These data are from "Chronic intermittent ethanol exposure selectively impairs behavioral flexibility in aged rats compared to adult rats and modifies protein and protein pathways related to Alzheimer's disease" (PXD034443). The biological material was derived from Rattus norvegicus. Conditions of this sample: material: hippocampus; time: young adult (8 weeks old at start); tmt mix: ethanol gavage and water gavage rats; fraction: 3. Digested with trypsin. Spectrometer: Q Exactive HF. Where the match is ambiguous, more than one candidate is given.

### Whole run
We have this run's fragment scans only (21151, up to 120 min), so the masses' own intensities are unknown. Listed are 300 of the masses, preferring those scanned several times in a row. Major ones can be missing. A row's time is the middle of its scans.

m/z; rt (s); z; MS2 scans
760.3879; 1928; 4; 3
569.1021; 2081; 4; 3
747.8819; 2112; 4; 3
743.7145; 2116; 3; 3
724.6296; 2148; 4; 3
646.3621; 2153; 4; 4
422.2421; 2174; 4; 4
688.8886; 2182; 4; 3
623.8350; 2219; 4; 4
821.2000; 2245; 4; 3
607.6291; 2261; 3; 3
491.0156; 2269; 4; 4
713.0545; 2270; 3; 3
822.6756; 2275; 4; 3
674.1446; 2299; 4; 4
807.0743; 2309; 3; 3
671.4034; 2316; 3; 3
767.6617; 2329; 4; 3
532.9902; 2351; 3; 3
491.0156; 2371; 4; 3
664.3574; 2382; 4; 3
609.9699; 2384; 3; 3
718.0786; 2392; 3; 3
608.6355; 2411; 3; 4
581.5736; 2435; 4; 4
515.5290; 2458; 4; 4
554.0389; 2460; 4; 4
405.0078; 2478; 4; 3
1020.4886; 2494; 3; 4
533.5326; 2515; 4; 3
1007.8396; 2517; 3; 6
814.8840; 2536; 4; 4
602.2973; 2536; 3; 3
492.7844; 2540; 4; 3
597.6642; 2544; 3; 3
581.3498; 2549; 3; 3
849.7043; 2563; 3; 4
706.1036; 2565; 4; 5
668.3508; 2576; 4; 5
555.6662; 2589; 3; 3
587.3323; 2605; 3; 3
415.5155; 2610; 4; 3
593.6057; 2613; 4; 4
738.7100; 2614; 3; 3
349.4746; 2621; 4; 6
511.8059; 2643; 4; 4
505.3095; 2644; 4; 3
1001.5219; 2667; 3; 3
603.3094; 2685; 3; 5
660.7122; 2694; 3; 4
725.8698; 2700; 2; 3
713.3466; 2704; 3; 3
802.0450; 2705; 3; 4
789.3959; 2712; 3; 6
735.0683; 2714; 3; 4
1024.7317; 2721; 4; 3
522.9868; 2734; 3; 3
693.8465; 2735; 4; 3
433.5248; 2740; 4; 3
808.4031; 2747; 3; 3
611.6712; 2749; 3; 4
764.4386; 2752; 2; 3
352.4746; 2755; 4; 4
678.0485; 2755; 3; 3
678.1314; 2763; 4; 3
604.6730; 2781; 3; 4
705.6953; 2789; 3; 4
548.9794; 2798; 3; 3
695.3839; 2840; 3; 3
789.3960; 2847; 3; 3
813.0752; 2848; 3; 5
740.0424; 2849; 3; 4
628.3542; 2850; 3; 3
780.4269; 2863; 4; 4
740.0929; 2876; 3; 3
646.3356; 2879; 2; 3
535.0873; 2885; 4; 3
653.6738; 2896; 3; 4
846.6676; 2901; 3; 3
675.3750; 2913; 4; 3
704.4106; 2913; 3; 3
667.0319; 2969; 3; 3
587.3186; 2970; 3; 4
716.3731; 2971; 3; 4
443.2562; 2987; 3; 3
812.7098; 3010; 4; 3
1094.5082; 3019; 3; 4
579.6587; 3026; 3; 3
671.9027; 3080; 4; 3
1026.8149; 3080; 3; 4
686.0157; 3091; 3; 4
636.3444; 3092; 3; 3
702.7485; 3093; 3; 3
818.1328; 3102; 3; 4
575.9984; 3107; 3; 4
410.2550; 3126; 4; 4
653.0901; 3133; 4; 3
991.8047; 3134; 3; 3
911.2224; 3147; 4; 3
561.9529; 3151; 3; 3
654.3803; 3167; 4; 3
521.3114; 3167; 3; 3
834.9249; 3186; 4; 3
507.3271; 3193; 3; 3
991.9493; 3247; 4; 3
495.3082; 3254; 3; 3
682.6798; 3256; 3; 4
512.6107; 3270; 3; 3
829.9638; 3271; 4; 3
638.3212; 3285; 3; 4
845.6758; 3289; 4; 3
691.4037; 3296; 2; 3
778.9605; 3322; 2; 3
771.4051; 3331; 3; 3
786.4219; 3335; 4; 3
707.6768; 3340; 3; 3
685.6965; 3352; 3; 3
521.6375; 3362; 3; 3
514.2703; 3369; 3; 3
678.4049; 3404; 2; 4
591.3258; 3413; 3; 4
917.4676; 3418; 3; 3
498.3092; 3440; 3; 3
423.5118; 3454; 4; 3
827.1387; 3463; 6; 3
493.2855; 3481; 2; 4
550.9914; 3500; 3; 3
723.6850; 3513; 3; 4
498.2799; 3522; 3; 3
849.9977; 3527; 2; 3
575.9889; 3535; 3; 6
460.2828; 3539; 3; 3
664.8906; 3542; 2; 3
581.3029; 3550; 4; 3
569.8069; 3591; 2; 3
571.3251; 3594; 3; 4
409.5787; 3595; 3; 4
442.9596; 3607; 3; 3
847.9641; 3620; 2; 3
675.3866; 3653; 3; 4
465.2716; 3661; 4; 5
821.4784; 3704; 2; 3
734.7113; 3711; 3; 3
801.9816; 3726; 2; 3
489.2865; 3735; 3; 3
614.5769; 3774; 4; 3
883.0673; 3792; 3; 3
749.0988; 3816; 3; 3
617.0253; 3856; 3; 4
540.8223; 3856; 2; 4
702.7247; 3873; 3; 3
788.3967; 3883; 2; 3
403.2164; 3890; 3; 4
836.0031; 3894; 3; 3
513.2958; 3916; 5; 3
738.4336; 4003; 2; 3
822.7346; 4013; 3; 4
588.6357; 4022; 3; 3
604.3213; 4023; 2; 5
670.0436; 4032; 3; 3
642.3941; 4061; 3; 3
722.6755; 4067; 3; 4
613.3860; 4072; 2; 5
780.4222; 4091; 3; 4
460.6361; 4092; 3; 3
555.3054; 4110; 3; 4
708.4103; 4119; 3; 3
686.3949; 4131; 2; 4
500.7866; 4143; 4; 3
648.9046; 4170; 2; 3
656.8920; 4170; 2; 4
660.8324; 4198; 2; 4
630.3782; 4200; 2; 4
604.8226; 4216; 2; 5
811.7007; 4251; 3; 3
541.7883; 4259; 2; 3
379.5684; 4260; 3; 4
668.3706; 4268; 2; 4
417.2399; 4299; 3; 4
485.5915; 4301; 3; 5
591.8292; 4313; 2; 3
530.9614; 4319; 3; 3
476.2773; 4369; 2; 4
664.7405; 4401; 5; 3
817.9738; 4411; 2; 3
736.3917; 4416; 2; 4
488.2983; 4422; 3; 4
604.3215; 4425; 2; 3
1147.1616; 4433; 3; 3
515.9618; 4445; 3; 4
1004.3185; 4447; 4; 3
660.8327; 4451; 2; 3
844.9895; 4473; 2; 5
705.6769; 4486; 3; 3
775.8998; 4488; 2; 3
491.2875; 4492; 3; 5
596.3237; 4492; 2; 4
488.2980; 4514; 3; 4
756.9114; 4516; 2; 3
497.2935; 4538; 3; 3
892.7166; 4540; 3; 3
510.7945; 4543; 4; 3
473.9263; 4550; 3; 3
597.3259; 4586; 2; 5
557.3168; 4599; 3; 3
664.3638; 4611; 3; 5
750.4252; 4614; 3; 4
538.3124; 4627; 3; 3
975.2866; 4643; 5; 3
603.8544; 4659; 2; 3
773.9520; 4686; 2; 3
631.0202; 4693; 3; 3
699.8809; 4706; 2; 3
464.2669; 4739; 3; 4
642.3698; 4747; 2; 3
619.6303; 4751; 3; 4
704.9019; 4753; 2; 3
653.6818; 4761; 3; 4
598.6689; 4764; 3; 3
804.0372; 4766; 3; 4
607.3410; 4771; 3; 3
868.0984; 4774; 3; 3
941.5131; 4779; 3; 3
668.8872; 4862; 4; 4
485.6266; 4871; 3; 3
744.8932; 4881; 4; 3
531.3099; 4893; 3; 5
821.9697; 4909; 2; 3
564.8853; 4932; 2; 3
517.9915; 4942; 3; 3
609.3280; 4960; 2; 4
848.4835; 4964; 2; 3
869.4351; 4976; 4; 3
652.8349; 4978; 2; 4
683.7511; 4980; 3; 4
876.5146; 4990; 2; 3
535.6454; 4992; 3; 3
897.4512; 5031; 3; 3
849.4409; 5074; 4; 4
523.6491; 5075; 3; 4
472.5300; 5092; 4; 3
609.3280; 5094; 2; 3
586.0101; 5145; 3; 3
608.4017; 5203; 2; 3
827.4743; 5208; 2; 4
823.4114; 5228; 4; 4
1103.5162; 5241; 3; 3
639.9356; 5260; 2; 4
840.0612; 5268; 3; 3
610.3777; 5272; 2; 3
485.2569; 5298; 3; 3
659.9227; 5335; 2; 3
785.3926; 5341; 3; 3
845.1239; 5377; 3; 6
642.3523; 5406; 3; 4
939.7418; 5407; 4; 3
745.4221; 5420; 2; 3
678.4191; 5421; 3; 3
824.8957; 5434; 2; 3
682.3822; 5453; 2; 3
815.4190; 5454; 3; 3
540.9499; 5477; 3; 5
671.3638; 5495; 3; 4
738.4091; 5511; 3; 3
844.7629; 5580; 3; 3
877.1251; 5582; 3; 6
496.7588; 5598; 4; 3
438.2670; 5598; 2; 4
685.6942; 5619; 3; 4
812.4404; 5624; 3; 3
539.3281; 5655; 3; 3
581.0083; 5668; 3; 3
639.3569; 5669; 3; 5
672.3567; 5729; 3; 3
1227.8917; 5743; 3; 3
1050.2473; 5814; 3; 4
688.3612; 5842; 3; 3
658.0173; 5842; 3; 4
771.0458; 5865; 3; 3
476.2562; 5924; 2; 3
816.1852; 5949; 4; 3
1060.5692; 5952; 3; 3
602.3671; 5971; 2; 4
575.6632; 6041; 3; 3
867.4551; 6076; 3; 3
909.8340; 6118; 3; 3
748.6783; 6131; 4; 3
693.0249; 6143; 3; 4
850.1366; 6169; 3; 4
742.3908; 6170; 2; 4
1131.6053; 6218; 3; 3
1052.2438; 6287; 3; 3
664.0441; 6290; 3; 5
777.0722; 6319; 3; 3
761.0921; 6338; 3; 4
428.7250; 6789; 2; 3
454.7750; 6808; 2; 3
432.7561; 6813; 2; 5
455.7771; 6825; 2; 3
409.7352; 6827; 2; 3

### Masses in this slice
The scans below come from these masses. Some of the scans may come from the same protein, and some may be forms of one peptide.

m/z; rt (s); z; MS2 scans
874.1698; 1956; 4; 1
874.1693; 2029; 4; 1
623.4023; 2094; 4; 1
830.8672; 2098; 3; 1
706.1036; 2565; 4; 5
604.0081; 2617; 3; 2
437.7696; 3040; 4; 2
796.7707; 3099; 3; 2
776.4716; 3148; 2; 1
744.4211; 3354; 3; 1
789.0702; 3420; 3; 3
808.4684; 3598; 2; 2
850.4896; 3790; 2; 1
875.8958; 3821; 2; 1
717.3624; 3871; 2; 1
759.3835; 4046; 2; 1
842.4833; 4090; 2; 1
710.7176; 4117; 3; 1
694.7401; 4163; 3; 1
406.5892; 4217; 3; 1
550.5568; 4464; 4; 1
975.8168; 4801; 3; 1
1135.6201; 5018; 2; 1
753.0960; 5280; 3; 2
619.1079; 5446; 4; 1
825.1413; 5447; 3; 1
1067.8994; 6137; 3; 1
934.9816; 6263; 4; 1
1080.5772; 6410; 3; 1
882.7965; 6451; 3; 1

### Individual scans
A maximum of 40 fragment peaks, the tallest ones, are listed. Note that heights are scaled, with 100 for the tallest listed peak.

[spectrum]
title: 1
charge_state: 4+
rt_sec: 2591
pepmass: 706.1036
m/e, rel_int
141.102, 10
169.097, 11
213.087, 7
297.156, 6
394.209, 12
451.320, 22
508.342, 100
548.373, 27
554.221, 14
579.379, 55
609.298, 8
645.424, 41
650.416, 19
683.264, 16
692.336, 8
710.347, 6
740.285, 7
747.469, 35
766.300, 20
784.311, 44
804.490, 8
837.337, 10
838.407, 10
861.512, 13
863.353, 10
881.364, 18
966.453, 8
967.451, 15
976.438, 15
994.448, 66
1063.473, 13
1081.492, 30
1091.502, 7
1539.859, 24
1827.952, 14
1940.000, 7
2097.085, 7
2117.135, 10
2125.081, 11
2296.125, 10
Fragment assignments: y2 at 508.342 | b9 at 994.448 | y3 at 579.379 | b7 at 784.311 | y5 at 747.469 | y1 at 451.320 | b7-18 at 766.300 | y4 at 650.416 | b8 at 881.364 | b6 at 683.264 | b9-18 at 976.438 | b5 at 554.221 | y16 at 1827.952 | y7 at 861.512 | int PPAQ at 394.209 | int PA at 169.097 | b8-18 at 863.353 | int PA-28 at 141.102 | a9 at 966.453 | int PPAQSQ at 609.298 | y6 at 804.490 | b10 at 1091.502 | b2-18 at 213.087 | int PAQ at 297.156
Top hit: TEGHEETPLPPAQSQTQEGGPAAGK(+304.21) (firm)
Source protein: Microtubule-associated protein 6 (Map6, Q63560)

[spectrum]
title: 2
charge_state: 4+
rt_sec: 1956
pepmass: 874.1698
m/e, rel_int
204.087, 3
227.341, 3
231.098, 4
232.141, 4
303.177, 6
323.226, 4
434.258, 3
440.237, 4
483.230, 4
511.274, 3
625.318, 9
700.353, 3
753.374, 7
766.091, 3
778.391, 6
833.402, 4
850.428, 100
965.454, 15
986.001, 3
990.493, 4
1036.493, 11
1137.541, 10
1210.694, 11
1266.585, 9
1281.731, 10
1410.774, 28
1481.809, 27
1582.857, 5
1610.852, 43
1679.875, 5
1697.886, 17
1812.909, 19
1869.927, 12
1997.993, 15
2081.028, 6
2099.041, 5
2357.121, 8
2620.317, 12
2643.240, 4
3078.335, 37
Fragment assignments: y8 at 850.428 | b9 at 1610.852 | b7 at 1410.774 | b8 at 1481.809 | b11 at 1812.909 | b10 at 1697.886 | y9 at 965.454 | b13 at 1997.993 | b12 at 1869.927 | y10 at 1036.493 | b5 at 1210.694 | y11 at 1137.541 | b6 at 1281.731 | y12 at 1266.585 | y6 at 625.318 | b16 at 2357.121 | y7 at 753.374 | y3 at 303.177 | b14-18 at 2081.028 | b4 at 778.391 | a9 at 1582.857 | b14 at 2099.041 | b10-18 at 1679.875 | y2 at 232.141 | b13-18^2 at 990.493 | y8-17 at 833.402 | y4 at 440.237 | y9^2 at 483.230 | int TE at 231.098 | y5 at 511.274 | b1 at 434.258
Top hit: (+304.21)-ETQDK(+304.21)AEAESDGQTEETADPQNAHAGR (firm)
Source protein: Eukaryotic translation initiation factor 4 gamma, 3 (Eif4g3, A0A8I6A378)

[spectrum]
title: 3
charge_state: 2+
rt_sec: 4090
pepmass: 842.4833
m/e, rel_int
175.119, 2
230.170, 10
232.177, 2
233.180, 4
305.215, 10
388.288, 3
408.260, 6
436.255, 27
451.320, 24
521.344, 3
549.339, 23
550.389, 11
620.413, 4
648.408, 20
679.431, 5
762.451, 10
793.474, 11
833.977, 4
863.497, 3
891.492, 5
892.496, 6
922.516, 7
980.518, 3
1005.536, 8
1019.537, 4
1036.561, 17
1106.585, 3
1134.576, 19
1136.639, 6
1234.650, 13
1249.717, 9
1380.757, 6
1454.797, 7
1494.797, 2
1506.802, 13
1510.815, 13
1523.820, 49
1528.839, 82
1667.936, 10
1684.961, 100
Fragment assignments: b1 at 436.255 | y1 at 451.320 | b2 at 549.339 | b3 at 648.408 | b7 at 1134.576 | y6 at 1036.561 | y4 at 793.474 | y2 at 550.389 | b4 at 762.451 | intact tag at 305.215 | b6 at 1005.536 | y5 at 922.516 | a1 at 408.260 | y3 at 679.431 | b5 at 891.492 | prec-17^2 at 833.977 | y6-17 at 1019.537 | a3 at 620.413 | a2 at 521.344 | a7 at 1106.585 | a5 at 863.497
Top hit: (+304.21)-MLVNENEVK(+304.21) (firm)
Source protein: Disheveled-associated activator of morphogenesis 1 (Daam1, A0A8I6GM04)

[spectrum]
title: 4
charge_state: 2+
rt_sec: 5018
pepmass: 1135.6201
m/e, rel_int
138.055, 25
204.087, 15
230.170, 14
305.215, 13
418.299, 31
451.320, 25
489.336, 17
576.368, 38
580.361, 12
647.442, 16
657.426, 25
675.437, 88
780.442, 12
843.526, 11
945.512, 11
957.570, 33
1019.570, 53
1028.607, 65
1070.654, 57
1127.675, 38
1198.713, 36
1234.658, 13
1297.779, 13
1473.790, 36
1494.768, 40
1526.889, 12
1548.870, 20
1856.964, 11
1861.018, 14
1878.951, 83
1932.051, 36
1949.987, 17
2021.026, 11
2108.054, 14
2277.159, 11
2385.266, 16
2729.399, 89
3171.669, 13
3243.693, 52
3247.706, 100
Fragment assignments: b1 at 418.299 | y1 at 451.320 | intact tag at 305.215 | y2 at 580.361 | b5 at 945.512
Top hit: (+304.21)-LEFHNIETGIMTEK(+304.21) (good)
Source protein: Neurexin-3 (Nrxn3, Q07310)

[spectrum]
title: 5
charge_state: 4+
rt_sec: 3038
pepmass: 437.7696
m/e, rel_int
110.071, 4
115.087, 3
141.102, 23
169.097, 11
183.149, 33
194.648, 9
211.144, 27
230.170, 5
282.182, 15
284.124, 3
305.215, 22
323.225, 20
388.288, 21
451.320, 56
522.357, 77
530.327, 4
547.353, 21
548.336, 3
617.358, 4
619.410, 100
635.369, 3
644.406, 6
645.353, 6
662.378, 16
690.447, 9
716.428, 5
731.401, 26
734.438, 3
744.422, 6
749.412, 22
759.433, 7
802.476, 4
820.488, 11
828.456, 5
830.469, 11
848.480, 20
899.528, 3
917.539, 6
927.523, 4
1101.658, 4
Fragment assignments: y3 at 619.410 | y2 at 522.357 | y1 at 451.320 | int PL-28 at 183.149 | int PL at 211.144 | b4-18 at 731.401 | int AP-28 at 141.102 | intact tag at 305.215 | b4 at 749.412 | b2 at 547.353 | b5 at 848.480 | b3 at 662.378 | int PLA at 282.182 | a5 at 820.488 | int AP at 169.097 | b5-18 at 830.469 | y4 at 690.447 | b3-17 at 645.353 | int K(+304.21)DS-18 at 617.358 | b2-17 at 530.327 | b6-18 at 927.523 | int K(+304.21)D at 548.336 | int K(+304.21)DSV at 734.438 | int K(+304.21)DS at 635.369
Top hit: NK(+304.21)DSVPLAPAK(+304.21) (firm)
Source protein: Microtubule-associated protein 6 (Map6, Q63560)

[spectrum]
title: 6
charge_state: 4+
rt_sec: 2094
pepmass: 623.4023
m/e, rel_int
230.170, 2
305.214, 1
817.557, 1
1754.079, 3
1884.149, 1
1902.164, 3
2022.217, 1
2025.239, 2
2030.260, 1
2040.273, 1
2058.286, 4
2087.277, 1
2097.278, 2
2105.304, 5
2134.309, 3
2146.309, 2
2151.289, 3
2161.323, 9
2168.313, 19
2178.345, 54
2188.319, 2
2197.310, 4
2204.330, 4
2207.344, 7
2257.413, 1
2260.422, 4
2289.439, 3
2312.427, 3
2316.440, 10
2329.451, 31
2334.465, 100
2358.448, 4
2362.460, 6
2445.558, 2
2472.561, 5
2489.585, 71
Fragment assignments: y10 at 1754.079 | intact tag at 305.214 | y4 at 817.557 | b10 at 2040.273 | b9 at 1884.149
Top hit: (+304.21)-K(+304.21)TSTSQK(+304.21)PLRK(+304.21) (good)
Source protein: Microtubule-associated protein 6 (Map6, Q63560)

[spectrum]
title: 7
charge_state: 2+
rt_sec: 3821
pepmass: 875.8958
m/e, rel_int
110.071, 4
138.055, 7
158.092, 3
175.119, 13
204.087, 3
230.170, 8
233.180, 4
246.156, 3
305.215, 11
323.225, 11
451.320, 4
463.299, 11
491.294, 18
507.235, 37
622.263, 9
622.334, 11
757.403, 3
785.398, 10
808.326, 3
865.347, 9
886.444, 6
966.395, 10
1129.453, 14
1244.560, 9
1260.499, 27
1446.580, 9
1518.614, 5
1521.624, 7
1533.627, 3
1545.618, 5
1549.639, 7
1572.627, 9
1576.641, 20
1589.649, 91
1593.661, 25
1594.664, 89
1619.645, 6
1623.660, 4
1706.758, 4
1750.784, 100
Fragment assignments: prec at 1750.784 | y4 at 507.235 | y11 at 1260.499 | b1 at 491.294 | y10 at 1129.453 | y1 at 175.119 | b2 at 622.334 | intact tag at 305.215 | a1 at 463.299 | y9 at 966.395 | b3 at 785.398 | y8 at 865.347 | b8 at 1244.560 | y5 at 622.263 | b4 at 886.444 | y2 at 246.156 | a3 at 757.403 | y1-17 at 158.092 | y7 at 808.326
Top hit: (+304.21)-WMYTGGEDC(+57.02)TAR (firm)
Source protein: Target of rapamycin complex subunit LST8 (Mlst8, Q9Z2K5)

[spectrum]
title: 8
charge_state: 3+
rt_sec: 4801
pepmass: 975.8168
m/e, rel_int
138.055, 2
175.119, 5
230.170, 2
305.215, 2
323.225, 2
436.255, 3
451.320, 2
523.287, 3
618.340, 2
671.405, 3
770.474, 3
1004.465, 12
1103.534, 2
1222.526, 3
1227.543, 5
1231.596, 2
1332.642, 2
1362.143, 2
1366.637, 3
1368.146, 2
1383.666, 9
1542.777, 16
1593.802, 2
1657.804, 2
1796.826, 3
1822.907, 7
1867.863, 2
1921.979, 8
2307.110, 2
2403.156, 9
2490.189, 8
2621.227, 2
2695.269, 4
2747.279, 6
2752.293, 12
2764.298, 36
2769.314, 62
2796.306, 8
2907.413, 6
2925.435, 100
Fragment assignments: prec at 2925.435 | y13 at 1542.777 | y8 at 1004.465 | y21 at 2403.156 | b10 at 1383.666 | b15 at 1921.979 | y22 at 2490.189 | b14 at 1822.907 | y1 at 175.119 | b1 at 436.255 | b10-17 at 1366.637 | b2 at 523.287 | y5 at 618.340 | y11 at 1332.642 | y9 at 1103.534 | intact tag at 305.215 | y14 at 1657.804 | b12 at 1593.802 | y10 at 1231.596
Top hit: (+304.21)-MSPGFSSNRDPLTQVPC(+57.02)ENVMVR (good)
Source protein: Stonin-2 (Ston2, D4AB66)

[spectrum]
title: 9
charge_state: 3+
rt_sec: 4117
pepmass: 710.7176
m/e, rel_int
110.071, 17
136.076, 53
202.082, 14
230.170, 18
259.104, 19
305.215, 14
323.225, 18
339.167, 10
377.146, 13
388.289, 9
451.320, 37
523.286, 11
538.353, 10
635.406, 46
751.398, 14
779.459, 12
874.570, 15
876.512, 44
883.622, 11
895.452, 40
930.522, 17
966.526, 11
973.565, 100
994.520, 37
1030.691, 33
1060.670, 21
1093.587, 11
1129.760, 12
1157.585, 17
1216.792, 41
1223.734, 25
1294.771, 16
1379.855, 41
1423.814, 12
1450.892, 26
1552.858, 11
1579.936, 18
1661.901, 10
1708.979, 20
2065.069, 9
Fragment assignments: y7 at 973.565 | Imm-Y at 136.076 | y3 at 635.406 | y6 at 876.512 | b6 at 895.452 | b7 at 994.520 | y1 at 451.320 | b7-64 at 930.522 | b8 at 1157.585 | intact tag at 305.215 | b4 at 751.398 | y5 at 779.459 | b2 at 523.286 | a7 at 966.526 | b8-64 at 1093.587 | int PPGS at 339.167 | y2 at 538.353
Top hit: (+304.21)-AM(+15.99)LDSGVYPPGSPSK(+304.21) (firm)
Source protein: SNARE-associated protein Snapin (Snapin, P60192)

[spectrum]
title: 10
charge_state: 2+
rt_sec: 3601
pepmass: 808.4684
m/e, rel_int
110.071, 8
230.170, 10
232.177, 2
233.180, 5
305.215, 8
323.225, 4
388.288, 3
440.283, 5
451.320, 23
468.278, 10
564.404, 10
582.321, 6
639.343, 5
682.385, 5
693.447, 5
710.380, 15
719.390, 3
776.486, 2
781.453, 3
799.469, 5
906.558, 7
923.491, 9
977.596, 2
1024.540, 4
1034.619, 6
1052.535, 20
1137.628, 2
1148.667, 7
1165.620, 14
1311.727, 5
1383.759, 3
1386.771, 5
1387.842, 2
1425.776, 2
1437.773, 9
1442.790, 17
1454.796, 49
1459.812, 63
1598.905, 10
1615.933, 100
Fragment assignments: prec at 1615.933 | y1 at 451.320 | b7 at 1052.535 | b4 at 710.380 | b8 at 1165.620 | b1 at 468.278 | y2 at 564.404 | b6 at 923.491 | intact tag at 305.215 | y8 at 1148.667 | y5 at 906.558 | b2 at 582.321 | y7 at 1034.619 | prec-18^2 at 799.469 | b3 at 639.343 | a1 at 440.283 | a4 at 682.385 | y3 at 693.447 | a7 at 1024.540 | y6 at 977.596 | a8 at 1137.628
Top hit: (+304.21)-YNGAVNEIK(+304.21) (firm)
Source protein: Sarcolemmal membrane-associated protein (Slmap, A0A8I5ZPF2)

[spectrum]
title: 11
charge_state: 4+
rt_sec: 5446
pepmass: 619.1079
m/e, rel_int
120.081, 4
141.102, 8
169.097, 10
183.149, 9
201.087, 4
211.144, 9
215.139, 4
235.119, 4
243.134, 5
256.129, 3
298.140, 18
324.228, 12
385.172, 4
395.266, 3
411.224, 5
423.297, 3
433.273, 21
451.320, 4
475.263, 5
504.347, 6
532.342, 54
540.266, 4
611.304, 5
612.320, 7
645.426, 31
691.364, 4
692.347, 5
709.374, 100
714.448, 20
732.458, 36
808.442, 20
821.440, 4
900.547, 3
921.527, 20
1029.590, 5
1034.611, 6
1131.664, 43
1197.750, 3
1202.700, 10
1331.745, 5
Fragment assignments: y6 at 709.374 | b3 at 532.342 | y10 at 1131.664 | b5 at 732.458 | b4 at 645.426 | b2 at 433.273 | b5-18 at 714.448 | y7 at 808.442 | y8 at 921.527 | int PAE at 298.140 | int PIL at 324.228 | y11 at 1202.700 | int PA at 169.097 | int PI at 211.144 | int PI-28 at 183.149 | int PA-28 at 141.102 | y5 at 612.320 | a3 at 504.347 | y9 at 1034.611 | int EL at 243.134 | int PAEL at 411.224 | y6-17 at 692.347 | b8 at 1029.590 | y4 at 475.263 | y12 at 1331.745 | int PAELEA at 611.304 | int PAELE at 540.266 | int EL-28 at 215.139 | int AE at 201.087 | int PH at 235.119 | int SPAE at 385.172 | y6-18 at 691.364 | b7 at 900.547 | int SPA at 256.129 | int PILV at 423.297 | int APIL at 395.266
Top hit: (+304.21)-GAVISPAELEAPILVPHTAQR (firm)
Source protein: Vacuolar protein sorting-associated protein 52 homolog (Vps52, O55166)

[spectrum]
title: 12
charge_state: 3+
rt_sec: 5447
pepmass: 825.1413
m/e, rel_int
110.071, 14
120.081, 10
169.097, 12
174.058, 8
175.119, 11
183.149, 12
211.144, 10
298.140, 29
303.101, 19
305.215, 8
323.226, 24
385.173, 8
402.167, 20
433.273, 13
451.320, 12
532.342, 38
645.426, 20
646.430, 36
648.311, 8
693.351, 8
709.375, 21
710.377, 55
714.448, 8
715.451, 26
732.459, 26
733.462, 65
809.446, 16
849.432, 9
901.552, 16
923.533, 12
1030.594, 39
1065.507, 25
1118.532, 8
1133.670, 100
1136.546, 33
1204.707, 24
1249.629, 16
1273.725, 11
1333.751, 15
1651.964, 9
Same neutral mass as scan 11, at another charge and at about the same time. Recurring here: that scan's b2, b3, b4, b5 and y6.
Fragment assignments: b3 at 532.342 | b5 at 732.459 | y6 at 709.375 | b4 at 645.426 | Imm-H at 110.071 | b2 at 433.273 | y1 at 175.119 | intact tag at 305.215 | b5-18 at 714.448
Top hit: (+304.21)-GAVISPAELEAPILVPHTAQR (good)
Source protein: Vacuolar protein sorting-associated protein 52 homolog (Vps52, O55166)

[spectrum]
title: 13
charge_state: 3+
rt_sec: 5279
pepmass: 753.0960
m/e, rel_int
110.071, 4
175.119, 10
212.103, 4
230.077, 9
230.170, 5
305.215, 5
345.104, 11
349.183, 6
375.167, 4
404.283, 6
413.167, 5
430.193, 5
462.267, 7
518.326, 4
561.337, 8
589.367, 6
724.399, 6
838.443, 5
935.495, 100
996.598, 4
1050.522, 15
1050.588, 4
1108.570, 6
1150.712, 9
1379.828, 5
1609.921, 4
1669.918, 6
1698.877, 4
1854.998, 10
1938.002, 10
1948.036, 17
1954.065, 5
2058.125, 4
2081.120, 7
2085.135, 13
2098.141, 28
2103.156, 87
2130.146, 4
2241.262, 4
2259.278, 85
Fragment assignments: y1 at 175.119 | y7 at 1150.712 | b1 at 404.283 | y5 at 589.367 | intact tag at 305.215 | b2 at 518.326
Top hit: (+304.21)-VNMTELDK(+304.21)EISTLR (good)
Source protein: Disheveled-associated activator of morphogenesis 1 (Daam1, A0A8I6GM04)

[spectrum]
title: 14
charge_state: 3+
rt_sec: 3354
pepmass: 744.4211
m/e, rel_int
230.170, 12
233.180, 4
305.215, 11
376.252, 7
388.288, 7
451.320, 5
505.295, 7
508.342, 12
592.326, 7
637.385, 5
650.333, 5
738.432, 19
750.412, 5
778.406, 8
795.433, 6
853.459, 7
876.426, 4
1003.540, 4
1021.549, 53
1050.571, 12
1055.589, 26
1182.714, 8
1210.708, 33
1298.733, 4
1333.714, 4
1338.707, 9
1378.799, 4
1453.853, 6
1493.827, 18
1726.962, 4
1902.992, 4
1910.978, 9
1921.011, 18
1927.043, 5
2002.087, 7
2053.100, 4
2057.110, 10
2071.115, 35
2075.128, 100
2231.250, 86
Fragment assignments: prec at 2231.250 | y7 at 1021.549 | b5 at 1210.708 | y4 at 738.432 | b8 at 1493.827 | y2 at 508.342 | intact tag at 305.215 | a5 at 1182.714 | b4 at 778.406 | y5 at 853.459 | b1 at 376.252 | b2 at 505.295 | b3 at 592.326 | y8 at 1453.853 | y1 at 451.320 | a4 at 750.412 | y3 at 637.385 | y10 at 1726.962 | y7-18 at 1003.540 | b7 at 1378.799
Top hit: (+304.21)-AESWK(+304.21)PADTEGK(+304.21) (firm)
Source protein: Eukaryotic translation initiation factor 4 gamma, 3 (Eif4g3, A0A8I6A378)

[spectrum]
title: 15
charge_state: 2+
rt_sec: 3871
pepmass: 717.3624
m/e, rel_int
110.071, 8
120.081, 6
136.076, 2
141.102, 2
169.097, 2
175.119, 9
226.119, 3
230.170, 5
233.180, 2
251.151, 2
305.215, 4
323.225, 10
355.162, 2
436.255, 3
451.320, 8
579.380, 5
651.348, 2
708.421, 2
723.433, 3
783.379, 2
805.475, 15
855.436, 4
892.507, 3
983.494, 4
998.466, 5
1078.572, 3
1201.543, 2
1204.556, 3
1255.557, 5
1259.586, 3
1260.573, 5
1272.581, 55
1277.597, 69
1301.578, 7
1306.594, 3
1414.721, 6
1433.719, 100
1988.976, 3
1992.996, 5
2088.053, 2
Fragment assignments: prec at 1433.719 | y1 at 175.119 | Imm-F at 120.081 | y8 at 998.466 | intact tag at 305.215 | b5 at 855.436 | b6 at 983.494 | b1 at 436.255 | b3 at 651.348 | y6 at 783.379
Top hit: (+304.21)-MSQGFQFER (good)
Source protein: Eukaryotic translation initiation factor 4 gamma, 3 (Eif4g3, A0A8I6A378)

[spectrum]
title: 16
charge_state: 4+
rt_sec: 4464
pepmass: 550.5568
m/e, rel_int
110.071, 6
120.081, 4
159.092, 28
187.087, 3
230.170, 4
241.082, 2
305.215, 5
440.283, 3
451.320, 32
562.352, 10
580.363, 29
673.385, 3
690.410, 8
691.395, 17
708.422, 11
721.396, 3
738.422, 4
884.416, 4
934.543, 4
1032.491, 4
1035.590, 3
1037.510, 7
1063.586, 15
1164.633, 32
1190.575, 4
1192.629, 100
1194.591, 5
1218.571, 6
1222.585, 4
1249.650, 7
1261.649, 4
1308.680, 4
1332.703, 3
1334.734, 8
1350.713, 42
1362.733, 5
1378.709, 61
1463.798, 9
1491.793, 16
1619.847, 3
Fragment assignments: b7 at 1192.629 | b8 at 1378.709 | a8 at 1350.713 | y1 at 451.320 | a7 at 1164.633 | y2 at 580.363 | Imm-W at 159.092 | y3-17 at 691.395 | b9 at 1491.793 | b6 at 1063.586 | y3 at 708.422 | y2-18 at 562.352 | a9 at 1463.798 | y3-18 at 690.410 | intact tag at 305.215 | b5 at 934.543 | b3 at 738.422 | a6 at 1035.590 | b3-17 at 721.396 | b10 at 1619.847 | a1 at 440.283
Top hit: (+304.21)-YNRPVEEWLQEK(+304.21) (firm)
Source protein: Neurexin-3 (Nrxn3, Q07310)

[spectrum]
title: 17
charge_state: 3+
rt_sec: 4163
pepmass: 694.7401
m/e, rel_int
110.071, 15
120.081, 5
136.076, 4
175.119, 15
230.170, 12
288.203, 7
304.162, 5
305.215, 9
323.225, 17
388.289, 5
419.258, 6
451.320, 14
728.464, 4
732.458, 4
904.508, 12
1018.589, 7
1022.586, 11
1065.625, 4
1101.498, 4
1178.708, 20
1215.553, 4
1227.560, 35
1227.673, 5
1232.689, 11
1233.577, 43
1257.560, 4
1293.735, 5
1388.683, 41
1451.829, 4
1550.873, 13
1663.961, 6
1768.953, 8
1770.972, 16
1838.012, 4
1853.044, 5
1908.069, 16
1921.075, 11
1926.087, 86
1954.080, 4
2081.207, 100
Fragment assignments: y7 at 1178.708 | y1 at 175.119 | y11 at 1550.873 | b6 at 904.508 | intact tag at 305.215 | b1 at 419.258 | y12 at 1663.961 | y2 at 304.162 | y8 at 1293.735 | y6 at 1065.625
Top hit: (+304.21)-NIGTVDISIK(+304.21)EER (firm)
Source protein: Neurexin-3 (Nrxn3, Q07310)

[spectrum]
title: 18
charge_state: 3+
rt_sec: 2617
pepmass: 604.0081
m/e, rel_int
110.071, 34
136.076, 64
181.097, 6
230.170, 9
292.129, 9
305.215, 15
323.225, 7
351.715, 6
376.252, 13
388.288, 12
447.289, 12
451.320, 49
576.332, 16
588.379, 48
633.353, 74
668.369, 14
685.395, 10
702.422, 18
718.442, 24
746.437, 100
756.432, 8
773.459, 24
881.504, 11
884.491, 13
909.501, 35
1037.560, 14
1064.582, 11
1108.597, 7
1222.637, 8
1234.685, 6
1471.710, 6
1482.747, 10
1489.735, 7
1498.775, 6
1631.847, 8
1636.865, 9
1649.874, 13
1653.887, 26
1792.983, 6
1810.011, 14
Fragment assignments: b5 at 746.437 | b4 at 633.353 | Imm-Y at 136.076 | y1 at 451.320 | y2 at 588.379 | b6 at 909.501 | Imm-H at 110.071 | y4 at 773.459 | a5 at 718.442 | y3 at 702.422 | b3 at 576.332 | intact tag at 305.215 | b7 at 1037.560 | prec at 1810.011 | y5-17 at 884.491 | b1 at 376.252 | b2 at 447.289 | y6 at 1064.582 | a6 at 881.504 | y3-17 at 685.395 | int YQ at 292.129 | b9 at 1222.637 | y4-17 at 756.432 | b8 at 1108.597 | y8 at 1234.685 | y3^2 at 351.715
Top hit: (+304.21)-AAEGLYQANHK(+304.21) (firm)
Source protein: Metabotropic glycine receptor (Gpr158, D4A6L0)

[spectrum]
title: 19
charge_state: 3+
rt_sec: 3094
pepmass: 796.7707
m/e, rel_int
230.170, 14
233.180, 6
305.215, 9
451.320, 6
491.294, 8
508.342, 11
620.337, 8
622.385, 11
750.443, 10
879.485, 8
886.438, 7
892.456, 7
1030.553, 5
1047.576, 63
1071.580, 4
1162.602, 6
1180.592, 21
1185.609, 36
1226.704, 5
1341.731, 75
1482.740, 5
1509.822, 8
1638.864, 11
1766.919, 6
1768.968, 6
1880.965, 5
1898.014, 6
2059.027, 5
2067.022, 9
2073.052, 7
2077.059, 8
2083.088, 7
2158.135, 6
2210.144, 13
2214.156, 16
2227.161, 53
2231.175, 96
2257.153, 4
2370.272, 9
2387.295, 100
Fragment assignments: b6 at 1341.731 | y7 at 1047.576 | b9 at 1638.864 | y2 at 508.342 | y3 at 622.385 | y4 at 750.443 | intact tag at 305.215 | b2 at 620.337 | b1 at 491.294 | b8 at 1509.822 | y5 at 879.485 | y11 at 1768.968 | y1 at 451.320 | y8 at 1162.602 | b10 at 1766.919 | y12 at 1898.014 | y7-17 at 1030.553 | b11 at 1880.965 | b5 at 1226.704
Top hit: (+304.21)-WESSK(+304.21)DPAEQNGK(+304.21) (firm)
Source protein: Eukaryotic translation initiation factor 4 gamma, 3 (Eif4g3, A0A8I6A378)

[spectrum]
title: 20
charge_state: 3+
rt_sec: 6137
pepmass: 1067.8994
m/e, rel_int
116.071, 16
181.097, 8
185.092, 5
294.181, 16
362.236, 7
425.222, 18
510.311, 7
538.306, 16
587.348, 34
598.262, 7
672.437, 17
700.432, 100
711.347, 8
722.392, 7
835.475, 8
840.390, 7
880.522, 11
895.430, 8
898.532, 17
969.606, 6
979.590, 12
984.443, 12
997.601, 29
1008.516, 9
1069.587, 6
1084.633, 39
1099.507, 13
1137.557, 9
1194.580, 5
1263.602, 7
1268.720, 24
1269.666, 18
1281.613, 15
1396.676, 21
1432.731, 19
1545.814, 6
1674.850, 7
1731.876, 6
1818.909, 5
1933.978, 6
Fragment assignments: b4 at 700.432 | b8 at 1084.633 | b3 at 587.348 | b7 at 997.601 | b10 at 1268.720 | y13 at 1396.676 | int PPVM at 425.222 | a4 at 672.437 | b6 at 898.532 | int PPVMI at 538.306 | int PPV at 294.181 | y1 at 116.071 | y12-18 at 1281.613 | y10 at 1099.507 | b7-18 at 979.590 | y9-18 at 984.443 | b6-18 at 880.522 | int PHAEYI at 711.347 | int PHAEY at 598.262 | b1 at 362.236 | a7 at 969.606 | y18 at 1933.978 | y17-18 at 1818.909 | y2-18 at 185.092
Top hit: (+304.21)-GPQLPTVSPSPPVMIPTVPHAEYIEGSP (good)
Source protein: Microtubule-associated protein 6 (Map6, Q63560)

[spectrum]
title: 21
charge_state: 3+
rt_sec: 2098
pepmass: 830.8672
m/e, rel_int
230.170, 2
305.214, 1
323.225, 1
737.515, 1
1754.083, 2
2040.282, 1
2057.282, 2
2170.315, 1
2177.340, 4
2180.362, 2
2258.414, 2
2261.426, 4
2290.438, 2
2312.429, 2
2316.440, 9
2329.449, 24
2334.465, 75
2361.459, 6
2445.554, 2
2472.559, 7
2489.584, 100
Fragment assignments: y10 at 1754.083 | b10 at 2040.282 | b1 at 737.515 | intact tag at 305.214
Top hit: (+304.21)-K(+304.21)TSTSQK(+304.21)PLRK(+304.21) (tentative)
Source protein: Microtubule-associated protein 6 (Map6, Q63560), if the peptide is right

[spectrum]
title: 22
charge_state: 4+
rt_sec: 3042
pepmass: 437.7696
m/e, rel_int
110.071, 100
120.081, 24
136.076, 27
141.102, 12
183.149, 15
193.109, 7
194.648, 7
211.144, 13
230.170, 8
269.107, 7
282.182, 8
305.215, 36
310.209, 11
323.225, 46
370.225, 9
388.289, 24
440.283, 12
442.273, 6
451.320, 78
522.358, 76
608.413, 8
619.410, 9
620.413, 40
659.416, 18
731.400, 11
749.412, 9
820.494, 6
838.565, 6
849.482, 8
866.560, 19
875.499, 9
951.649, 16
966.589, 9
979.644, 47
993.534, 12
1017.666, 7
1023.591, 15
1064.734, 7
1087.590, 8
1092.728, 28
The same precursor as scan 5 and at about the same time. Recurring here: that scan's b4, y1, y2 and y3.
Fragment assignments: y1 at 451.320 | y2 at 522.358 | intact tag at 305.215 | y3^2 at 310.209 | b4-18 at 731.400 | y3 at 619.410 | b4 at 749.412 | int PLA at 282.182
Top hit: NK(+304.21)DSVPLAPAK(+304.21) (fair)
Source protein: Microtubule-associated protein 6 (Map6, Q63560), if the peptide is right

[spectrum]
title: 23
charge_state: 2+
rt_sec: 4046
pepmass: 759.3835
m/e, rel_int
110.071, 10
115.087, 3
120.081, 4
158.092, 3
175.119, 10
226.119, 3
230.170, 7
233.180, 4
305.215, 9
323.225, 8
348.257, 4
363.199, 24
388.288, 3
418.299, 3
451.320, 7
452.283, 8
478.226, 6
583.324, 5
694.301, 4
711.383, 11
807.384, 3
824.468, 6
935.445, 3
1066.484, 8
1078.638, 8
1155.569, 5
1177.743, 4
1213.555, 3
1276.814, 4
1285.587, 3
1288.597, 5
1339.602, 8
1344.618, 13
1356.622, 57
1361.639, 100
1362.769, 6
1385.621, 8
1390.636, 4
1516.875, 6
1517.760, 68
Fragment assignments: prec at 1517.760 | y3 at 363.199 | b3 at 711.383 | y1 at 175.119 | intact tag at 305.215 | y9 at 1066.484 | b1 at 452.283 | y4 at 478.226 | b4 at 824.468 | b7 at 1155.569 | b2 at 583.324 | Imm-F at 120.081 | y6 at 694.301 | y1-17 at 158.092 | y8 at 935.445 | y7 at 807.384
Top hit: (+304.21)-FMQISEDSTR (firm)
Source protein: SLIT-ROBO Rho GTPase-activating protein 1 (Srgap1, F1M287)

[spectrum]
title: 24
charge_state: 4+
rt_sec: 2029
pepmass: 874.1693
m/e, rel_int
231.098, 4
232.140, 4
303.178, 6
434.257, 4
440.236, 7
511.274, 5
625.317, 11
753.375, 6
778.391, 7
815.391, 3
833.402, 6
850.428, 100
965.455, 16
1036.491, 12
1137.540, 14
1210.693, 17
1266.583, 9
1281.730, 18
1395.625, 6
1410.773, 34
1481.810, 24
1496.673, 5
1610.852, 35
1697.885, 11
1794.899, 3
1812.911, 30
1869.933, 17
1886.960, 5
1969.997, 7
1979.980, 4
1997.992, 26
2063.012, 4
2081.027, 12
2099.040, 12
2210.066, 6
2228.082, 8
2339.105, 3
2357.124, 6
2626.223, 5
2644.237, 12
The same precursor as scan 2. Recurring here: scan 2's y5, y6, y7, y8, y9, y10, y11 and y12.
Fragment assignments: y8 at 850.428 | b9 at 1610.852 | b7 at 1410.773 | b11 at 1812.911 | b13 at 1997.992 | b8 at 1481.810 | b6 at 1281.730 | b12 at 1869.933 | b5 at 1210.693 | y9 at 965.455 | y11 at 1137.540 | y10 at 1036.491 | b14-18 at 2081.027 | b14 at 2099.040 | b19 at 2644.237 | y6 at 625.317 | b10 at 1697.885 | y12 at 1266.583 | b15 at 2228.082 | a13 at 1969.997 | b4 at 778.391 | y4 at 440.236 | b16 at 2357.124 | y8-17 at 833.402 | y7 at 753.375 | y3 at 303.178 | y13 at 1395.625 | b15-18 at 2210.066 | y5 at 511.274 | y14 at 1496.673 | b19-18 at 2626.223 | y2 at 232.140 | int TE at 231.098 | b13-18 at 1979.980 | b1 at 434.257 | b11-18 at 1794.899 | b16-18 at 2339.105
Top hit: (+304.21)-ETQDK(+304.21)AEAESDGQTEETADPQNAHAGR (firm)
Source protein: Eukaryotic translation initiation factor 4 gamma, 3 (Eif4g3, A0A8I6A378)

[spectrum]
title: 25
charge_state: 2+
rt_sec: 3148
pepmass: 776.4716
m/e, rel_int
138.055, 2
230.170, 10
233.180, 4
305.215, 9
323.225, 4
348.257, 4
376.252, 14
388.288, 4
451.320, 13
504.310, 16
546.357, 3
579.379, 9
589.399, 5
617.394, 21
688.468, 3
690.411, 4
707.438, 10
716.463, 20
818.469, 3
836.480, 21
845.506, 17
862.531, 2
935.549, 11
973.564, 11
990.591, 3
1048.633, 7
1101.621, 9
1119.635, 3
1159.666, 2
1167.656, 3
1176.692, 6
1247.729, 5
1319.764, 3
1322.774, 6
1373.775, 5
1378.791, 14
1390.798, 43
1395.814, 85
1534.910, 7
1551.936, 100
Fragment assignments: prec at 1551.936 | b3 at 617.394 | y4 at 836.480 | b4 at 716.463 | b5 at 845.506 | b2 at 504.310 | b1 at 376.252 | y1 at 451.320 | b6 at 973.564 | y5 at 935.549 | y3 at 707.438 | b7 at 1101.621 | y2 at 579.379 | intact tag at 305.215 | y6 at 1048.633 | y7 at 1176.692 | a3 at 589.399 | a1 at 348.257 | y3-17 at 690.411 | y4-18 at 818.469 | a4 at 688.468 | y7-17 at 1159.666
Top hit: (+304.21)-AQLVEQQK(+304.21) (firm)
Source protein: SLIT-ROBO Rho GTPase-activating protein 1 (Srgap1, F1M287)

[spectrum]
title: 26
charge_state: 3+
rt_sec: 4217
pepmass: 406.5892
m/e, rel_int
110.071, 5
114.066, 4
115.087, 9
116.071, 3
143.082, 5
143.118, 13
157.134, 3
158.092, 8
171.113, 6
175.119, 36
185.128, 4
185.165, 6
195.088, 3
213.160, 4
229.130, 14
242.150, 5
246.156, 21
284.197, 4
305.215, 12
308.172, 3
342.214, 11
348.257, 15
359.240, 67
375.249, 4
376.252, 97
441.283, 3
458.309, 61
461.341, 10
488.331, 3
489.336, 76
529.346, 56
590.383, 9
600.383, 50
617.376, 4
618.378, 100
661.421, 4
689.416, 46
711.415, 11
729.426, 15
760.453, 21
Fragment assignments: b3 at 618.378 | b1 at 376.252 | b2 at 489.336 | y3 at 359.240 | y4 at 458.309 | y5 at 529.346 | y6 at 600.383 | b4 at 689.416 | y1 at 175.119 | y2 at 246.156 | b5 at 760.453 | y7 at 729.426 | a1 at 348.257 | y2-17 at 229.130 | int AV-28 at 143.118 | intact tag at 305.215 | y7-18 at 711.415 | y3-17 at 342.214 | a2 at 461.341 | a3 at 590.383 | int AA-28 at 115.087 | y1-17 at 158.092 | int VL-28 at 185.165 | int AV at 171.113 | int AAV at 242.150 | int AA at 143.082 | int VL at 213.160 | a4 at 661.421 | int LA at 185.128 | int AVL at 284.197 | int LA-28 at 157.134 | y4-17 at 441.283
Top hit: (+304.21)-AIEAAVLAR (firm)
Source protein: Delta-1-pyrroline-5-carboxylate dehydrogenase, mitochondrial (Aldh4a1, P0C2X9)

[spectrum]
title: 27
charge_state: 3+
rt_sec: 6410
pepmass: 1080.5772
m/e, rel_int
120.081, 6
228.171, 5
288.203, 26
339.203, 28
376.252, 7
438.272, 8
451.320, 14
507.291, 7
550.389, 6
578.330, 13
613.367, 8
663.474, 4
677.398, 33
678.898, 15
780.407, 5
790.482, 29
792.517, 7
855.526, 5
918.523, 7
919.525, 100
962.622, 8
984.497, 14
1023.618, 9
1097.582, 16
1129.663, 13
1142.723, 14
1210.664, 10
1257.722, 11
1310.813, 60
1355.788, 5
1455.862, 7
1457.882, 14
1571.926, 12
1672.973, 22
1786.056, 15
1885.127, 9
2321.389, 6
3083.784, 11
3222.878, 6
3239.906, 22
Fragment assignments: b8 at 1097.582 | b7 at 984.497 | y1 at 451.320 | b9 at 1210.664 | y6 at 962.622 | y4 at 792.517 | Imm-F at 120.081 | y2 at 550.389 | b5 at 780.407 | y3 at 663.474
Top hit: (+304.21)-TTSADGFILFNSGDGNDFIAVELVK(+304.21) as its M+1 isotope (tentative); (+304.21)-TTSADGFILFN(+0.98)SGDGNNFIAVELVK(+304.21) as its M+1 isotope (speculative); (+304.21)-TTSADGFILFNSGDGNN(+0.98)FIAVELVK(+304.21) as its M+1 isotope (speculative); (+304.21)-TTSADGFILFNSGDGN(+0.98)NFIAVELVK(+304.21) as its M+1 isotope (speculative)

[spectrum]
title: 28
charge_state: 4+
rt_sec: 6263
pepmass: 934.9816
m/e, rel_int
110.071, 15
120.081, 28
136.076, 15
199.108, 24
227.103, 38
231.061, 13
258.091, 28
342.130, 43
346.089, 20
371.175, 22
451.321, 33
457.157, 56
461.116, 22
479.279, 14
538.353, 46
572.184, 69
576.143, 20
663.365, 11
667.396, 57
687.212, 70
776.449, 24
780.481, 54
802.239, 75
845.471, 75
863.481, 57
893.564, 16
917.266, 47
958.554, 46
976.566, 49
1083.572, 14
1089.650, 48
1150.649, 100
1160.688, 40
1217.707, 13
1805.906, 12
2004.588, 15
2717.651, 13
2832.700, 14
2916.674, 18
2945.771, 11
Fragment assignments: y7 at 1150.649 | b6-18 at 845.471 | b6 at 863.481 | y3 at 667.396 | y4 at 780.481 | b7 at 976.566 | b8 at 1089.650 | y2 at 538.353 | b7-18 at 958.554 | b9 at 1160.688 | int EP at 227.103 | y1 at 451.321 | Imm-F at 120.081 | int PC(+57.02) at 258.091 | int EP-28 at 199.108 | b5 at 776.449 | int PC(+57.02)I at 371.175 | y5 at 893.564 | Imm-Y at 136.076 | b2 at 479.279 | b10 at 1217.707 | b15 at 1805.906 | b4 at 663.365
Top hit: (+304.21)-SSPSLSILAGGQC(+57.02)NESVGYFVEPC(+57.02)IIESK(+304.21) (firm)
Source protein: Delta-1-pyrroline-5-carboxylate dehydrogenase, mitochondrial (Aldh4a1, P0C2X9)

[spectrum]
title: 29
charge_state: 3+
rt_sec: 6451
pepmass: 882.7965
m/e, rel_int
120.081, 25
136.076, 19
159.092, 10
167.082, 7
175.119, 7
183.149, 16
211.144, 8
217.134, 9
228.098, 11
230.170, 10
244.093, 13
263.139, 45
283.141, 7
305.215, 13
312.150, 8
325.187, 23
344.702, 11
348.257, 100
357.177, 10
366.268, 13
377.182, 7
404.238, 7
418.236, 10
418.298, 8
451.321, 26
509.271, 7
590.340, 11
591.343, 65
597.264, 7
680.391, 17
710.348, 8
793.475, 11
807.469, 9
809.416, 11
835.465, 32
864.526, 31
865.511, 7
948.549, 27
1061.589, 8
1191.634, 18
Fragment assignments: a1 at 348.257 | b3 at 591.343 | y2 at 263.139 | b5 at 835.465 | b6 at 948.549 | Imm-F at 120.081 | int PIN at 325.187 | b8 at 1191.634 | int PI-28 at 183.149 | int NE at 244.093 | intact tag at 305.215 | int LNE at 357.177 | a5 at 807.469 | int PI at 211.144 | y3 at 377.182 | int PSPIN at 509.271
Top hit: (+304.21)-ATNPFLNESLQDIQPSPINPF (good)
Source protein: Stonin-2 (Ston2, D4AB66)

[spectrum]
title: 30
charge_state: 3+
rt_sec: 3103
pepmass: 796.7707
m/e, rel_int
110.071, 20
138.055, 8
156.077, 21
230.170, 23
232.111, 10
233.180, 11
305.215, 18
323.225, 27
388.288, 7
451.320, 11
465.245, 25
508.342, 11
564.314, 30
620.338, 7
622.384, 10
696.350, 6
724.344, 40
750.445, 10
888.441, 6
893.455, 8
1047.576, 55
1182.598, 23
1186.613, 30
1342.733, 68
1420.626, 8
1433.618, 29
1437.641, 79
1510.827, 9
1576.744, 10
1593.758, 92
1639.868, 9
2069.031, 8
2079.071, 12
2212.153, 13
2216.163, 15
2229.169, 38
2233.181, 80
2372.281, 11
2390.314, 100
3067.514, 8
The same precursor as scan 19 and at about the same time. Shared peaks include scan 19's b2, y1, y2, y3, y4 and y7.
Fragment assignments: y7 at 1047.576 | intact tag at 305.215 | y1 at 451.320 | y2 at 508.342 | y3 at 622.384 | y4 at 750.445 | b2 at 620.338
Top hit: (+304.21)-WESSK(+304.21)DPAEQNGK(+304.21) (good)
Source protein: Eukaryotic translation initiation factor 4 gamma, 3 (Eif4g3, A0A8I6A378)

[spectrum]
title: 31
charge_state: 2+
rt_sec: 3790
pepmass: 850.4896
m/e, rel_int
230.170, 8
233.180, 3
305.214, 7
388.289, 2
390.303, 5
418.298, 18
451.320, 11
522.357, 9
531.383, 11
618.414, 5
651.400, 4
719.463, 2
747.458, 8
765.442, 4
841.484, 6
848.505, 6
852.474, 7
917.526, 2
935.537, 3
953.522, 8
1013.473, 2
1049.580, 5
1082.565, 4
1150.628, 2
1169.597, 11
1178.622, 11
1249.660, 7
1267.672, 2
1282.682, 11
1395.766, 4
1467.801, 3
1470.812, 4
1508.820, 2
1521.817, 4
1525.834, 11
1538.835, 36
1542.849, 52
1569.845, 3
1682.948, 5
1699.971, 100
Fragment assignments: prec at 1699.971 | b1 at 418.298 | b8 at 1178.622 | y8 at 1169.597 | y9 at 1282.682 | b2 at 531.383 | y1 at 451.320 | y2 at 522.357 | b4 at 747.458 | y6 at 953.522 | intact tag at 305.214 | b9 at 1249.660 | y5 at 852.474 | b5 at 848.505 | prec-18^2 at 841.484 | a1 at 390.303 | b7 at 1049.580 | b3 at 618.414 | y4 at 765.442 | y7 at 1082.565 | y3 at 651.400 | b6 at 935.537 | a4 at 719.463 | a8 at 1150.628 | b6-18 at 917.526
Top hit: (+304.21)-LLSETSNEAK(+304.21) (firm)
Source protein: Tetraspanin (Tspan8, O55158)

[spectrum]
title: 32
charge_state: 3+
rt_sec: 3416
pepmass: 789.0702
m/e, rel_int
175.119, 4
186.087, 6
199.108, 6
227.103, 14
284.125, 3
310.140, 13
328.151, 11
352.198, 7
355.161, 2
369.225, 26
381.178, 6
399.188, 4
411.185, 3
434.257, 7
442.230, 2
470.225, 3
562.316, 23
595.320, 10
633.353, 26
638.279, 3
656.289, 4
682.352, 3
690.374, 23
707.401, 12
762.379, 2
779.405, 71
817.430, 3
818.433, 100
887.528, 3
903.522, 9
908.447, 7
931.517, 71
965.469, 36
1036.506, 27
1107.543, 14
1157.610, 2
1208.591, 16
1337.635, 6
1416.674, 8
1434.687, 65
Fragment assignments: b5 at 818.433 | b6 at 931.517 | y7 at 779.405 | y14 at 1434.687 | y9 at 965.469 | y10 at 1036.506 | b3 at 633.353 | y3 at 369.225 | b2 at 562.316 | b4 at 690.374 | y12 at 1208.591 | y11 at 1107.543 | int PE at 227.103 | int PET-18 at 310.140 | int PET at 328.151 | y5 at 595.320 | a6 at 903.522 | y14-18 at 1416.674 | b1 at 434.257 | y3-17 at 352.198 | y8 at 908.447 | int PE-28 at 199.108 | y13 at 1337.635 | int GQ at 186.087 | int PETA at 399.188 | y1 at 175.119 | int PETAA at 470.225 | int GEP at 284.125 | y6 at 682.352 | int EPSP at 411.185 | y7-17 at 762.379 | b8 at 1157.610 | int AGEP at 355.161
Top hit: (+304.21)-EQAGQIPETAAGEPSPEPPR (firm)
Source protein: Eukaryotic translation initiation factor 4 gamma, 3 (Eif4g3, A0A8I6A378)

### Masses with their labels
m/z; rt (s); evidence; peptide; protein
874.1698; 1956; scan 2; (+304.21)-ETQDK(+304.21)AEAESDGQTEETADPQNAHAGR; Eif4g3
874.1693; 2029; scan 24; (+304.21)-ETQDK(+304.21)AEAESDGQTEETADPQNAHAGR; Eif4g3
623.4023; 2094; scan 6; (+304.21)-K(+304.21)TSTSQK(+304.21)PLRK(+304.21); Map6
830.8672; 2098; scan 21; (+304.21)-K(+304.21)TSTSQK(+304.21)PLRK(+304.21) (uncertain); Map6, if the peptide is right
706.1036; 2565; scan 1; TEGHEETPLPPAQSQTQEGGPAAGK(+304.21); Map6
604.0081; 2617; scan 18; (+304.21)-AAEGLYQANHK(+304.21); Gpr158
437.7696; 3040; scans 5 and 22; NK(+304.21)DSVPLAPAK(+304.21); Map6
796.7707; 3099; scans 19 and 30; (+304.21)-WESSK(+304.21)DPAEQNGK(+304.21); Eif4g3
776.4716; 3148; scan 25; (+304.21)-AQLVEQQK(+304.21); Srgap1
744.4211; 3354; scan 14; (+304.21)-AESWK(+304.21)PADTEGK(+304.21); Eif4g3
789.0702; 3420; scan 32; (+304.21)-EQAGQIPETAAGEPSPEPPR; Eif4g3
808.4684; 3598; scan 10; (+304.21)-YNGAVNEIK(+304.21); Slmap
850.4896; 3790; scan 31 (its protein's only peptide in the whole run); (+304.21)-LLSETSNEAK(+304.21); Tspan8 (rests on one peptide)
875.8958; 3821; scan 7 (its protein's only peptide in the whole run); (+304.21)-WMYTGGEDC(+57.02)TAR; Mlst8 (rests on one peptide)
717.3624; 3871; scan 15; (+304.21)-MSQGFQFER; Eif4g3
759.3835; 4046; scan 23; (+304.21)-FMQISEDSTR; Srgap1
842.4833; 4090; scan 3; (+304.21)-MLVNENEVK(+304.21); Daam1
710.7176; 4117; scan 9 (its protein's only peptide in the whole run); (+304.21)-AM(+15.99)LDSGVYPPGSPSK(+304.21); Snapin (rests on one peptide)
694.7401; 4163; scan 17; (+304.21)-NIGTVDISIK(+304.21)EER; Nrxn3
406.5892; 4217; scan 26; (+304.21)-AIEAAVLAR; Aldh4a1
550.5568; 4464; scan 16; (+304.21)-YNRPVEEWLQEK(+304.21); Nrxn3
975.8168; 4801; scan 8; (+304.21)-MSPGFSSNRDPLTQVPC(+57.02)ENVMVR; Ston2
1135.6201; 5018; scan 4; (+304.21)-LEFHNIETGIMTEK(+304.21); Nrxn3
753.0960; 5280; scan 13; (+304.21)-VNMTELDK(+304.21)EISTLR; Daam1
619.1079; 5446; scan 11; (+304.21)-GAVISPAELEAPILVPHTAQR; Vps52
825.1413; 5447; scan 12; (+304.21)-GAVISPAELEAPILVPHTAQR; Vps52
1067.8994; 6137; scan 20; (+304.21)-GPQLPTVSPSPPVMIPTVPHAEYIEGSP; Map6
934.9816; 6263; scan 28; (+304.21)-SSPSLSILAGGQC(+57.02)NESVGYFVEPC(+57.02)IIESK(+304.21); Aldh4a1
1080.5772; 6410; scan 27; (+304.21)-TTSADGFILFNSGDGNDFIAVELVK(+304.21) as its M+1 isotope (only a guess); -
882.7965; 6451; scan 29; (+304.21)-ATNPFLNESLQDIQPSPINPF; Ston2

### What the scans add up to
- Scans 1, 5, 6 and 20: 4 peptides of Microtubule-associated protein 6 (Map6, Q63560). These scans cover residues 340-364, 561-571, 723-733 and 925-952 of its 952 residues. Scans 21 and 22 may belong here too.
- Scans 2, 14, 15, 19, 24, 30 and 32: 5 peptides of Eukaryotic translation initiation factor 4 gamma, 3 (Eif4g3, A0A8I6A378). These scans cover residues 436-455, 653-679, 733-741, 795-806 and 1733-1745 of its 1769 residues.
- Scans 3 and 13: 2 peptides of Disheveled-associated activator of morphogenesis 1 (Daam1, A0A8I6GM04). These scans cover residues 438-446 and 887-900 of its 1078 residues.
- Scans 4, 16 and 17: 3 peptides of Neurexin-3 (Nrxn3, Q07310). These scans cover residues 812-825, 1162-1174 and 1228-1239 of its 1578 residues.
- Scans 8 and 29: 2 peptides of Stonin-2 (Ston2, D4AB66). These scans cover residues 308-328 and 706-728 of its 895 residues.
- Scans 23 and 25: 2 peptides of SLIT-ROBO Rho GTPase-activating protein 1 (Srgap1, F1M287). These scans cover residues 26-33 and 129-138 of its 1085 residues.
- Scans 26 and 28: 2 peptides of Delta-1-pyrroline-5-carboxylate dehydrogenase, mitochondrial (Aldh4a1, P0C2X9). These scans cover residues 104-112 and 408-436 of its 563 residues.